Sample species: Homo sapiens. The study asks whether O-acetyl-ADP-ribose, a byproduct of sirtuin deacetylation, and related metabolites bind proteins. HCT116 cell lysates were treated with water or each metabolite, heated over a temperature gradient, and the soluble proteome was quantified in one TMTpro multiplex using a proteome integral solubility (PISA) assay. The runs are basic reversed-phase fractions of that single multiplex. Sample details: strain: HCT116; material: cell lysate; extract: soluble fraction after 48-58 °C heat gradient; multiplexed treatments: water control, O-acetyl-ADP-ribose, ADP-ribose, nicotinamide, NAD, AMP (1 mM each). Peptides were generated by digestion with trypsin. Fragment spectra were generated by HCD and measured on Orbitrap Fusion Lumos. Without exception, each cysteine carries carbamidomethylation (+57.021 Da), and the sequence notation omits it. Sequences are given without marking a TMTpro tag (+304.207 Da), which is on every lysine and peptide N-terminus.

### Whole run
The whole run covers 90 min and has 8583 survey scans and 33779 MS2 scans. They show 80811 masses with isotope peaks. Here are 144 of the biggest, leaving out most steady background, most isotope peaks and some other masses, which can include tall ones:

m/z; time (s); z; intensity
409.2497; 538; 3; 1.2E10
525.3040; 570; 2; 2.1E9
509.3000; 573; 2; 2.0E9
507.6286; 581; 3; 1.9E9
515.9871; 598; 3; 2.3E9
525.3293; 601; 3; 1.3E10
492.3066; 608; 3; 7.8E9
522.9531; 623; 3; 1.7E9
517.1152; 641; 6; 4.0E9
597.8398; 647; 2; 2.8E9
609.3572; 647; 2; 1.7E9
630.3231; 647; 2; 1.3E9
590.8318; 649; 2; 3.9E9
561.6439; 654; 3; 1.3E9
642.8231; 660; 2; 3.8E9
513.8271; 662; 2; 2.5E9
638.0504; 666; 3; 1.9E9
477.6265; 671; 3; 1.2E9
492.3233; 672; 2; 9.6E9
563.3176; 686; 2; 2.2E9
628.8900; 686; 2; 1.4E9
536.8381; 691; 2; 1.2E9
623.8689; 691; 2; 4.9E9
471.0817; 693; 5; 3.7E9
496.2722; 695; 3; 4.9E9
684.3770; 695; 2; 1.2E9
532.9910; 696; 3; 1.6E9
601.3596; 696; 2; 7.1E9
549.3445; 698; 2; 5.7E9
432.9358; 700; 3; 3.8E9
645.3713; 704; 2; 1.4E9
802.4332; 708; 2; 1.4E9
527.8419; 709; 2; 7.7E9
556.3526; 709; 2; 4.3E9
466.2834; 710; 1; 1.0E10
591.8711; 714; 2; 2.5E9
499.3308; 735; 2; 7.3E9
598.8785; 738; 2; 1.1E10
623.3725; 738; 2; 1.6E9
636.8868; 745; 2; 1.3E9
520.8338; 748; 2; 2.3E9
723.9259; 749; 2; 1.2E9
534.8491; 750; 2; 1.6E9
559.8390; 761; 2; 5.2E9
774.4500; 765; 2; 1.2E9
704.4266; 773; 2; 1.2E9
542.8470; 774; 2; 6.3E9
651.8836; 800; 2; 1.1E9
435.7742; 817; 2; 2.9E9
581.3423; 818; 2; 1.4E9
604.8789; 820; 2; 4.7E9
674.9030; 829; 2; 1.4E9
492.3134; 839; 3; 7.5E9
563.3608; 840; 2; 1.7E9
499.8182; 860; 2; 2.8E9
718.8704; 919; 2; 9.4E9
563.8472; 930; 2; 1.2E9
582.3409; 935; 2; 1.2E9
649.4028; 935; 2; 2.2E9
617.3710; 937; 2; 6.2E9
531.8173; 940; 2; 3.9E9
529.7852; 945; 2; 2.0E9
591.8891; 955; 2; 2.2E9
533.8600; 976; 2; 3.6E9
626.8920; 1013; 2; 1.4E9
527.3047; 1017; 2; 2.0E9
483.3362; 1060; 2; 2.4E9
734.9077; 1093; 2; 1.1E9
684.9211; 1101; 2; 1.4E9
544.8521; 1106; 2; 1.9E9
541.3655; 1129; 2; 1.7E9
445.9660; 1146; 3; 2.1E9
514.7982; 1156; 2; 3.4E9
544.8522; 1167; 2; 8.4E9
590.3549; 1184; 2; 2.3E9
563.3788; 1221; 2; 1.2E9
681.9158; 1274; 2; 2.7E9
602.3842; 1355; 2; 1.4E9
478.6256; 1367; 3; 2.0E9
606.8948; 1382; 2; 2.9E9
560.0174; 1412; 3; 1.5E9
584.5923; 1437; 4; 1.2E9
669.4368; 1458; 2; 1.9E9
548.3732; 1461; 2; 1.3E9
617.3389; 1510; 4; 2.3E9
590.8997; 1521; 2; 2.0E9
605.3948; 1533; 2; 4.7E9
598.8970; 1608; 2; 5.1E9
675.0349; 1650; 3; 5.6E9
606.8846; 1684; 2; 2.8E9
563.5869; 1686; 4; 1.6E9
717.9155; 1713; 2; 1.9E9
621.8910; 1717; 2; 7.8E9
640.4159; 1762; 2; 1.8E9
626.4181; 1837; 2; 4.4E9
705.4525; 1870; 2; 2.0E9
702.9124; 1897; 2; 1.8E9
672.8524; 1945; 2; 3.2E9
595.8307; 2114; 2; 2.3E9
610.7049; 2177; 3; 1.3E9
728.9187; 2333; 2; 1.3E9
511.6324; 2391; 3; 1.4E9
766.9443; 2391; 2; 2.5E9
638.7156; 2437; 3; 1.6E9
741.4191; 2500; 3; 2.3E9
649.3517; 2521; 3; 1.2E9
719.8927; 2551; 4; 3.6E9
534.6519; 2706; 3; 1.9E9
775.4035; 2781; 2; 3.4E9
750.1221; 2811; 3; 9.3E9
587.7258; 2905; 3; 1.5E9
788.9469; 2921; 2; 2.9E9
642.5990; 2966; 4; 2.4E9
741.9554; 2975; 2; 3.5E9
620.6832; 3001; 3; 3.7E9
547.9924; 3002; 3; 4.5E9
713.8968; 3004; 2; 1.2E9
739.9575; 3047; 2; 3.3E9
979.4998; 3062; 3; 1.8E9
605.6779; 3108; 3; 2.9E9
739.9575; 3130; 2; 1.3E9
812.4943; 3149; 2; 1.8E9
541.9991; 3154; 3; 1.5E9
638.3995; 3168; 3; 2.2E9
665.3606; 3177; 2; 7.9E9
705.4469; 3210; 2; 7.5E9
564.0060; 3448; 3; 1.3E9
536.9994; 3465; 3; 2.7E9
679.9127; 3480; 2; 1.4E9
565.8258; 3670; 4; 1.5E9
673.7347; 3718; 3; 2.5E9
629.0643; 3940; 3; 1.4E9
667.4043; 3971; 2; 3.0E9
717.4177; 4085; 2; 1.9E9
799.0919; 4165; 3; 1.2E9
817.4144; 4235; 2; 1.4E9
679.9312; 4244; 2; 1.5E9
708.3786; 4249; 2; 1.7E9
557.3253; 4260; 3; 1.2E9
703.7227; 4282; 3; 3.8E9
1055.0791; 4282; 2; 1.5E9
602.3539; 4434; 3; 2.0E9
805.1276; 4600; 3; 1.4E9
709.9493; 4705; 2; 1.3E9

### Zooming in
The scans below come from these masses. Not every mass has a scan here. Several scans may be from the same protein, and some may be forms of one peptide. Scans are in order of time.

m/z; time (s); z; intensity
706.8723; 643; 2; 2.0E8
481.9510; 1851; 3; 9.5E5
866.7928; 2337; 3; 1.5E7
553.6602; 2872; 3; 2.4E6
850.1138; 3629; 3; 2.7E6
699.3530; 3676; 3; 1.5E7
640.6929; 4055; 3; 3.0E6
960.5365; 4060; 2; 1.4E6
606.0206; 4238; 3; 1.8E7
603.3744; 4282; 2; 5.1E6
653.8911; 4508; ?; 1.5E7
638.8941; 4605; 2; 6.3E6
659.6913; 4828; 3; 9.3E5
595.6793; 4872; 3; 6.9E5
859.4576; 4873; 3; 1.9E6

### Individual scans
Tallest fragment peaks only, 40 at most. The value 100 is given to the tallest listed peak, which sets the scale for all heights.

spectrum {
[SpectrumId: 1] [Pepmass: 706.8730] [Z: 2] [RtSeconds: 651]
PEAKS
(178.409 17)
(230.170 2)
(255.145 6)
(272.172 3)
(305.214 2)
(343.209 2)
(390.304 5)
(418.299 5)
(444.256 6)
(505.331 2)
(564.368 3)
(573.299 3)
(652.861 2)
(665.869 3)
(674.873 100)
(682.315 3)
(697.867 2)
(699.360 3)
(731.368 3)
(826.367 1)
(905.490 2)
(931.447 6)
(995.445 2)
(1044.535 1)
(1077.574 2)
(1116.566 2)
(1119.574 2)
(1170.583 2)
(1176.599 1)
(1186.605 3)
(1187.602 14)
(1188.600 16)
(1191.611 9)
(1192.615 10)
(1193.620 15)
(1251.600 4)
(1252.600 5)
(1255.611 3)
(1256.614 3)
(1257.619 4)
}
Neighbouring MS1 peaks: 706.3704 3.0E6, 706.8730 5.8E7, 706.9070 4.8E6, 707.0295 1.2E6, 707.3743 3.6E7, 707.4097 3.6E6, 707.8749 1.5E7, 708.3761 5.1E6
Proposed peptide: ISSM(ox)TETAPR
Assignment confidence: probable
From: Isoform 4 of Host cell factor 1 (HCFC1, P51610-4)
Matched peaks: 674.873 = p-CH4SO++, 931.447 = y9-CH4SO, 255.145 = y2-NH3, 444.256 = y4, 418.299 = b1, 390.304 = a1, 573.299 = y5, 564.368 = a3, 272.172 = y2, 305.214 = whole tag, 995.445 = y9, 905.490 = b6-CH4SO, 343.209 = y3, 1077.574 = b8-CH4SO, 505.331 = b2, 697.867 = p-H2O++

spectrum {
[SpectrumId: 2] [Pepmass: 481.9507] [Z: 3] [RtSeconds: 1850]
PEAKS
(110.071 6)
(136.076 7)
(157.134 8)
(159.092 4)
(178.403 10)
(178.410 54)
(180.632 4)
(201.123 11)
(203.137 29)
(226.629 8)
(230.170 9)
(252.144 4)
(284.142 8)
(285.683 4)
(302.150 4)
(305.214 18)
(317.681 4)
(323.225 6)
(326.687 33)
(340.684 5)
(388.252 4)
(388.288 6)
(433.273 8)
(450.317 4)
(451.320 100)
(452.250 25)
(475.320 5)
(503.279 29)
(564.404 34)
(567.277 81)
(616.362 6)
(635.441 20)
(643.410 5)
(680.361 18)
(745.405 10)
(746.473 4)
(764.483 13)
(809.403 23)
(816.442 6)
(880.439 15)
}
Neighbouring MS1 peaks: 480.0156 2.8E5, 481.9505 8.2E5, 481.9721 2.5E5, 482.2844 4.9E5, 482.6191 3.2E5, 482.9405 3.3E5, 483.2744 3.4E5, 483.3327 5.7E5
Proposed peptide: M(ox)DIEALK
Assignment confidence: confident
From: Large ribosomal subunit protein uL1 (RPL10A, P62906)
Matched peaks: 451.320 = y1, 567.277 = b2, 564.404 = y2, 503.279 = b2-CH4SO, 452.250 = b1, 809.403 = b4, 635.441 = y3, 680.361 = b3, 305.214 = whole tag, 880.439 = b5, 764.483 = y4, 745.405 = b4-CH4SO, 616.362 = b3-CH4SO, 816.442 = b5-CH4SO, 746.473 = y4-H2O

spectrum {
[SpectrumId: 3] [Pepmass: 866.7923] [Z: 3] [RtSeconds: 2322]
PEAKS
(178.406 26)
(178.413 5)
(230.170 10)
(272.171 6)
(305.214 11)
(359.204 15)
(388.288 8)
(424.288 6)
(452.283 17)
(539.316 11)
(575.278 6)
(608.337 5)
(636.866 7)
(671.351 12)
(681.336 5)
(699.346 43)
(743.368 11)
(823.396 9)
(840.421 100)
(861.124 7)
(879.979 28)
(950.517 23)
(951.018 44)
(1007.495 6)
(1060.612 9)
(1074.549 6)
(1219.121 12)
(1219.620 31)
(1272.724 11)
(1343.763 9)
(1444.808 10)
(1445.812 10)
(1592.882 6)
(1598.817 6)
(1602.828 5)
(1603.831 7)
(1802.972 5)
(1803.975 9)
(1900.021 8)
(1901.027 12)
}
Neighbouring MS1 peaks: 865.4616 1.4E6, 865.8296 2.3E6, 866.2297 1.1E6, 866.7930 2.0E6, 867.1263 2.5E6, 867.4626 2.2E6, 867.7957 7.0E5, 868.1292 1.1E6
Proposed peptide: FSCPPNFTAKPPASESPR
Assignment confidence: confident
From: DNA-directed RNA polymerase I subunit RPA34 (POLR1G, O15446)
Matched peaks: 840.421 = y8, 951.018 = y15++ iso1, 699.346 = b3, 879.979 = b10++, 950.517 = y15++, 452.283 = b1, 359.204 = y3, 1901.027 = y15 iso1, 671.351 = a3, 305.214 = whole tag, 539.316 = b2, 743.368 = y7, 1272.724 = y9, 1445.812 = y11 iso1, 1444.808 = y11, 1343.763 = y10, 823.396 = y8-NH3, 1803.975 = y14 iso1, 1900.021 = y15, 861.124 = p-NH3+++, 636.866 = y9++, 1007.495 = b6, 424.288 = a1, 272.171 = y2, 575.278 = y5, 1802.972 = y14, 681.336 = b3-H2O

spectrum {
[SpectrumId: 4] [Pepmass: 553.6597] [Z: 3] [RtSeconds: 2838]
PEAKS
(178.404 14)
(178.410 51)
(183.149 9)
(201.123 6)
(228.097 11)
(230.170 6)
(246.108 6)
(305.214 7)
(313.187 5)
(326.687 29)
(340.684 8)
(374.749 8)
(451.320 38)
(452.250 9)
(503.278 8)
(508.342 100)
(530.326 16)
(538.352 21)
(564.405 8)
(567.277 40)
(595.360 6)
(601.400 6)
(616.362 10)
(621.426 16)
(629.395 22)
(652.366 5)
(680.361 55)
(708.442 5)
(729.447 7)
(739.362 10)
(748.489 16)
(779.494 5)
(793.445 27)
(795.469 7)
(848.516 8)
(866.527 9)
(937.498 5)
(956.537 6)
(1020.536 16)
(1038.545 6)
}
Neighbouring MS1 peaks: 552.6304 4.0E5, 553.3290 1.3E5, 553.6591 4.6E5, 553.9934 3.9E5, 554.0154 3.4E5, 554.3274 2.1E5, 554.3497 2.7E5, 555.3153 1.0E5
Proposed peptide: M(ox)DIISGTLGK
Assignment confidence: confident
From: 5-aminolevulinate synthase, non-specific, mitochondrial (ALAS1, P13196)
Matched peaks: 508.342 = y2, 680.361 = b3, 567.277 = b2, 451.320 = y1, 793.445 = b4, 621.426 = y3, 1020.536 = b7-H2O, 228.097 = internal SGT-H2O, 616.362 = b3-CH4SO, 866.527 = y6, 452.250 = b1, 848.516 = y6-H2O, 503.278 = b2-CH4SO, 729.447 = b4-CH4SO, 305.214 = whole tag, 1038.545 = b7, 201.123 = internal IS, 595.360 = y9-H2O++, 246.108 = internal SGT, 937.498 = b6, 779.494 = y5, 652.366 = a3

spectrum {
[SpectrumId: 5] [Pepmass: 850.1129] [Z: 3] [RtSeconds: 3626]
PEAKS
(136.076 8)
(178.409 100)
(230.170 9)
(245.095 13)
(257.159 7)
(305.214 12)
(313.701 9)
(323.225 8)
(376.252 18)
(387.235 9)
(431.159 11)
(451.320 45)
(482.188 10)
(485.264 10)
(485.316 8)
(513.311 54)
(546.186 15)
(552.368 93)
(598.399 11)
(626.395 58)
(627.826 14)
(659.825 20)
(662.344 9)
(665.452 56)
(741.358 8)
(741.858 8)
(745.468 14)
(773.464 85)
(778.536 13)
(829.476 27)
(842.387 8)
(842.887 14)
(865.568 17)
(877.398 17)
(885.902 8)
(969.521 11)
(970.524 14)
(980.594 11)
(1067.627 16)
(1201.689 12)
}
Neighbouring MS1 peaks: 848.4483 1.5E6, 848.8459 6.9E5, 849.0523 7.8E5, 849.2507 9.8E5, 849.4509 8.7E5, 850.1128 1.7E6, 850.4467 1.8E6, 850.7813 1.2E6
Proposed peptide: AHIFPM(ox)ADDYSDSLITK
Assignment confidence: confident
From: 5-aminolevulinate synthase, non-specific, mitochondrial (ALAS1, P13196)
Matched peaks: 552.368 = y2, 773.464 = b4, 626.395 = b3, 665.452 = y3, 513.311 = b2, 451.320 = y1, 659.825 = b9++, 376.252 = b1, 865.568 = y5, 1067.627 = y7, 546.186 = internal PM(ox)ADD, 842.887 = b12++ iso1, 745.468 = a4, 245.095 = internal PM(ox), 778.536 = y4, 305.214 = whole tag, 598.399 = a3, 980.594 = y6, 431.159 = internal PM(ox)AD, 313.701 = b3++, 387.235 = b4++, 741.858 = b10++ iso1, 485.316 = a2, 136.076 = Imm-Y, 885.902 = b13++, 842.387 = b12++, 741.358 = b10++, 257.159 = b2++

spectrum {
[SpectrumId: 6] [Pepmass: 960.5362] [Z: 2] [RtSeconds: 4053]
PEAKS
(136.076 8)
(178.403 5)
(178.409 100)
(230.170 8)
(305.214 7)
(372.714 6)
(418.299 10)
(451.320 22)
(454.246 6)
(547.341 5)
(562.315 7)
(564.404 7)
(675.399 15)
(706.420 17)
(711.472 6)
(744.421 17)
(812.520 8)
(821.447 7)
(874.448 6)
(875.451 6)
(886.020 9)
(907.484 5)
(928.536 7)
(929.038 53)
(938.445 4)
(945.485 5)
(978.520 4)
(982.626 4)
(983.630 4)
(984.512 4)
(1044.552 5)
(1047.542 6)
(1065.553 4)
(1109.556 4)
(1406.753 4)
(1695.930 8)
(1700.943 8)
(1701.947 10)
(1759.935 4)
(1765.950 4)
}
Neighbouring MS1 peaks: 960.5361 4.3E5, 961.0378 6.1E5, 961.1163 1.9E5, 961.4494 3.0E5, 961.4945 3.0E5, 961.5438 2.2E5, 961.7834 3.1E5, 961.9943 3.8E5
Proposed peptide: LEM(ox)EDAVTFLK
Assignment confidence: confident
From: FAST kinase domain-containing protein 2, mitochondrial (FASTKD2, Q9NYY8)
Matched peaks: 451.320 = y1, 418.299 = b1, 812.520 = y4, 928.536 = p-CH4SO++, 564.404 = y2, 305.214 = whole tag, 875.451 = b5-CH4SO iso1, 874.448 = b5-CH4SO, 711.472 = y3, 1044.552 = b7-CH4SO, 945.485 = b6-CH4SO, 547.341 = b2, 983.630 = y6 iso1, 982.626 = y6, 938.445 = b5

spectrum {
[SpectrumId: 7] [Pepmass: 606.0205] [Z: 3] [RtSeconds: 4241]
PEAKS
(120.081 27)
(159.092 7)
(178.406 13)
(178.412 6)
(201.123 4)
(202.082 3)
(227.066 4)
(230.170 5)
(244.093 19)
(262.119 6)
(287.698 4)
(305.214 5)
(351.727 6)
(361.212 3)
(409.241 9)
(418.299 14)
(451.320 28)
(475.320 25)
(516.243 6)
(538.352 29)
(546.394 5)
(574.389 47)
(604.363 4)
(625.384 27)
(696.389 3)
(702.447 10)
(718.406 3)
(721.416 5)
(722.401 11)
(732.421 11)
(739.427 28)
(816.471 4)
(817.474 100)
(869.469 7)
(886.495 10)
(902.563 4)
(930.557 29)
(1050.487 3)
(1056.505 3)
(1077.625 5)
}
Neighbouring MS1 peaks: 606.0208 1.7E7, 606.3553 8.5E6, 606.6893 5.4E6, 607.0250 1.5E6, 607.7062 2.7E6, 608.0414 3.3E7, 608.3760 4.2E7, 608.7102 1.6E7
Proposed peptide: LGVQDLFNSSK
Assignment confidence: confident
From: Leukocyte elastase inhibitor (SERPINB1, P30740)
Matched peaks: 817.474 = b5, 574.389 = b3, 538.352 = y2, 930.557 = b6, 739.427 = y4, 451.320 = y1, 120.081 = Imm-F, 625.384 = y3, 475.320 = b2, 244.093 = internal QD, 418.299 = b1, 722.401 = y4-NH3, 886.495 = y5, 702.447 = b4, 869.469 = y5-NH3, 262.119 = internal FN, 1077.625 = b7, 546.394 = a3, 305.214 = whole tag, 721.416 = y4-H2O, 902.563 = a6, 202.082 = internal NS, 361.212 = y4-H2O++

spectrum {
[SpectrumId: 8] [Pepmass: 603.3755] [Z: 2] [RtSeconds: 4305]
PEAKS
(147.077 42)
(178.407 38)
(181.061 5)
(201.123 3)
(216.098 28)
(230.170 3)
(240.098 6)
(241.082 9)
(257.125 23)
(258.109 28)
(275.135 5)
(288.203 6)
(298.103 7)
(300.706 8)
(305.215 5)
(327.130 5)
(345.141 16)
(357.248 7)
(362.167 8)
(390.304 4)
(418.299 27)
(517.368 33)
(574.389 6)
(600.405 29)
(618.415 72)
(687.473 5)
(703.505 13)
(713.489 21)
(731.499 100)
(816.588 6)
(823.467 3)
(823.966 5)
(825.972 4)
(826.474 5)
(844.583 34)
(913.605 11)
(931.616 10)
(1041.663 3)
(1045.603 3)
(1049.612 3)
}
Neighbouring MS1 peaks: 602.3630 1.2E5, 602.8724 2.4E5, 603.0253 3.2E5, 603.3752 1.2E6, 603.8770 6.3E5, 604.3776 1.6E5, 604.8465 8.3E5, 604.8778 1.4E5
Proposed peptide: LVTLISQQ
Assignment confidence: confident
From: B-cell receptor-associated protein 31 (BCAP31, P51572)
Matched peaks: 731.499 = b4, 618.415 = b3, 147.077 = y1, 844.583 = b5, 517.368 = b2, 600.405 = b3-H2O, 258.109 = y2-NH3, 216.098 = internal SQ, 418.299 = b1, 257.125 = y2-H2O, 713.489 = b4-H2O, 345.141 = y3-NH3, 703.505 = a4, 913.605 = b6-H2O, 931.616 = b6, 362.167 = y3, 816.588 = a5, 305.215 = whole tag, 275.135 = y2, 390.304 = a1, 1041.663 = b7-H2O, 201.123 = internal VT

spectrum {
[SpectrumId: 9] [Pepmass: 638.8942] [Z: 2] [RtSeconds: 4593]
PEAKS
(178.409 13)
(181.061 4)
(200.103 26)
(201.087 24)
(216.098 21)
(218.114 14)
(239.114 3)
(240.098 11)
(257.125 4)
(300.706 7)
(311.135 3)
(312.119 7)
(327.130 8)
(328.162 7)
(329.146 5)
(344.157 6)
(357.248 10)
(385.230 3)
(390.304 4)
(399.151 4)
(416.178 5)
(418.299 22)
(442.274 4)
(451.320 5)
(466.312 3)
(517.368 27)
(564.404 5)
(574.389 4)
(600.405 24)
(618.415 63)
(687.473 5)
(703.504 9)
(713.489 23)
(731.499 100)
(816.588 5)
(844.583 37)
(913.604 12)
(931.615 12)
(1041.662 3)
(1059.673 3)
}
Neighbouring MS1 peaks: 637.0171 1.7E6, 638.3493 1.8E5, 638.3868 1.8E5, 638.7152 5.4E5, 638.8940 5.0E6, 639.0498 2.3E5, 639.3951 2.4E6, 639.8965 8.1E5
Compared with scan 8, this peptide measures about 71.04 Da heavier. The peaks in common include that scan's b1, b2, b3, b4, b5 and b6. Moved by the same mass: scan 8's y1 to 218.114 (y2 here).
Proposed peptide: LVTLISQQA
Assignment confidence: confident
From: B-cell receptor-associated protein 31 (BCAP31, P51572)
Matched peaks: 731.499 = b4, 618.415 = b3, 844.583 = b5, 517.368 = b2, 200.103 = y2-H2O, 600.405 = b3-H2O, 201.087 = y2-NH3, 713.489 = b4-H2O, 418.299 = b1, 216.098 = internal SQ, 218.114 = y2, 913.604 = b6-H2O, 931.615 = b6, 703.504 = a4, 328.162 = y3-H2O, 344.157 = internal SQQ, 329.146 = y3-NH3, 816.588 = a5, 416.178 = y4-NH3, 390.304 = a1, 257.125 = internal QQ, 1041.662 = b7-H2O, 1059.673 = b7

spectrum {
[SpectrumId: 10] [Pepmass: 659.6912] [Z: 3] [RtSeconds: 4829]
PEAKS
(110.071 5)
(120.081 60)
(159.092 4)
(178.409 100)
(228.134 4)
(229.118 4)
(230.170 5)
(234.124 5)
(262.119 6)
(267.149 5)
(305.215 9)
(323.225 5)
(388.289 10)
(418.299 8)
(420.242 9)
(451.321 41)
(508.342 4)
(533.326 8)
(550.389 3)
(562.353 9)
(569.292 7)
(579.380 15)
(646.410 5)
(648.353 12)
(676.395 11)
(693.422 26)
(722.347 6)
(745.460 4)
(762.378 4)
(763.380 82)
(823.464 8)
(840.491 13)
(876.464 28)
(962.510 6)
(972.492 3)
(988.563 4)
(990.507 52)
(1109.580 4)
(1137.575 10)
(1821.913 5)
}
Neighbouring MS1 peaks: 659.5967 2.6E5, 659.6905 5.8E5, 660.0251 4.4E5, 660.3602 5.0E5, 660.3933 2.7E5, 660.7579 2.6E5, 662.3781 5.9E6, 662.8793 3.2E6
Proposed peptide: DLDDLNFFNQK
Assignment confidence: confident
From: Eukaryotic translation initiation factor 2 subunit 2 (EIF2S2, P20042)
Matched peaks: 763.380 = b4, 120.081 = Imm-F, 990.507 = b6, 451.321 = y1, 876.464 = b5, 693.422 = y3, 579.380 = y2, 840.491 = y4, 648.353 = b3, 676.395 = y3-NH3, 1137.575 = b7, 420.242 = b1, 562.353 = y2-NH3, 305.215 = whole tag, 823.464 = y4-NH3, 533.326 = b2, 962.510 = a6, 262.119 = internal NF, 234.124 = internal NF-CO, 228.134 = internal LN, 1109.580 = a7, 229.118 = internal LD, 972.492 = b6-H2O

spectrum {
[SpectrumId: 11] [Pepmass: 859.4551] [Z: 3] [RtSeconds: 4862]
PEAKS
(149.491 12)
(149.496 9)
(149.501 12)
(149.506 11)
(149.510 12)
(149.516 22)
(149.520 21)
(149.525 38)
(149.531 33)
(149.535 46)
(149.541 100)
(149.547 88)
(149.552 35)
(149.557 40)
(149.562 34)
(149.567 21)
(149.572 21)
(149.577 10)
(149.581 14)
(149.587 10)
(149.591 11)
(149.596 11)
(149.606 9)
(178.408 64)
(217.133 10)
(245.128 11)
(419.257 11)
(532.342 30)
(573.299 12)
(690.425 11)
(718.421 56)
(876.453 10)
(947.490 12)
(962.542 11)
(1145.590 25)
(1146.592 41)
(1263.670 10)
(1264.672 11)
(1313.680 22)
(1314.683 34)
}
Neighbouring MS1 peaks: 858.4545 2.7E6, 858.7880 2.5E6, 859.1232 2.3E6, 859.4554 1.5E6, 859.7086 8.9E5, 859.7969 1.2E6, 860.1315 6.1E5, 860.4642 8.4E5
Proposed peptide: NLWPFVSDPAPTASSQAAVSAR
Assignment confidence: probable
From: Syntaxin-binding protein 2 (STXBP2, Q15833)
Matched peaks: 718.421 = b3, 1314.683 = y14 iso1, 532.342 = b2, 1145.590 = y12, 1313.680 = y14, 573.299 = y12++, 947.490 = y10, 419.257 = b1, 1264.672 = b8 iso1, 690.425 = a3, 962.542 = b5, 876.453 = y9, 1263.670 = b8

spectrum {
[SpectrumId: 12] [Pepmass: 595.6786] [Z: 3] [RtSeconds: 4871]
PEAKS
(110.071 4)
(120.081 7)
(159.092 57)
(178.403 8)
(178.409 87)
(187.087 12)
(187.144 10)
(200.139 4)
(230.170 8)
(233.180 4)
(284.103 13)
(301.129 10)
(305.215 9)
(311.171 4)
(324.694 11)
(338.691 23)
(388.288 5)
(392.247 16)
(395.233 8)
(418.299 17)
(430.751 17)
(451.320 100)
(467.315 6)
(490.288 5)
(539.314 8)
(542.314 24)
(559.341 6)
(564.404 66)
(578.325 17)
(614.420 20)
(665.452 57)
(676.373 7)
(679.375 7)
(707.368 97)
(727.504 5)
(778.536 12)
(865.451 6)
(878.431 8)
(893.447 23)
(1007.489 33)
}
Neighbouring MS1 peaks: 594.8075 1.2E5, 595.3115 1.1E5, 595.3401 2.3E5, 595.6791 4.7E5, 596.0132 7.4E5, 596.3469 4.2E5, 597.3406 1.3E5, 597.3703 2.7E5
Proposed peptide: SWEWNLTIK
Assignment confidence: confident
From: Rho GDP-dissociation inhibitor 1 (ARHGDIA, P52565)
Matched peaks: 451.320 = y1, 707.368 = b3, 564.404 = y2, 665.452 = y3, 159.092 = Imm-W, 1007.489 = b5, 893.447 = b4, 578.325 = b2, 392.247 = b1, 778.536 = y4, 301.129 = internal WN, 305.215 = whole tag, 679.375 = a3, 865.451 = a4

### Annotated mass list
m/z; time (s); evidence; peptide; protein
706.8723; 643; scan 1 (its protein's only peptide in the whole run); ISSM(ox)TETAPR; HCFC1 (rests on one peptide)
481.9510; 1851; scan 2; M(ox)DIEALK; RPL10A
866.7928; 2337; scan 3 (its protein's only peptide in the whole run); FSCPPNFTAKPPASESPR; POLR1G (rests on one peptide)
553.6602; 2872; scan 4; M(ox)DIISGTLGK; ALAS1
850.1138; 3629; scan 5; AHIFPM(ox)ADDYSDSLITK; ALAS1
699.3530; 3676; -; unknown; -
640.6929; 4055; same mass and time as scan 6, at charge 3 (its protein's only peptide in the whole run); LEM(ox)EDAVTFLK; FASTKD2 (rests on one peptide)
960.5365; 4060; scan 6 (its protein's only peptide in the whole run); LEM(ox)EDAVTFLK; FASTKD2 (rests on one peptide)
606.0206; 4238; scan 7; LGVQDLFNSSK; SERPINB1
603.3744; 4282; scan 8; LVTLISQQ; BCAP31
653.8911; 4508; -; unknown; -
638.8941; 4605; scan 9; LVTLISQQA; BCAP31
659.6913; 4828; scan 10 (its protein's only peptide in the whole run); DLDDLNFFNQK; EIF2S2 (rests on one peptide)
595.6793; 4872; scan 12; SWEWNLTIK; ARHGDIA
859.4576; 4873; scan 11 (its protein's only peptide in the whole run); NLWPFVSDPAPTASSQAAVSAR; STXBP2 (rests on one peptide)

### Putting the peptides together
- Scans 4 and 5: 2 peptides of 5-aminolevulinate synthase, non-specific, mitochondrial (ALAS1, P13196). These scans cover residues 226-242 and 436-445 of its 640 residues.
- Scans 8 and 9: 2 peptides of B-cell receptor-associated protein 31 (BCAP31, P51572). These scans cover residues 119-127 of its 246 residues.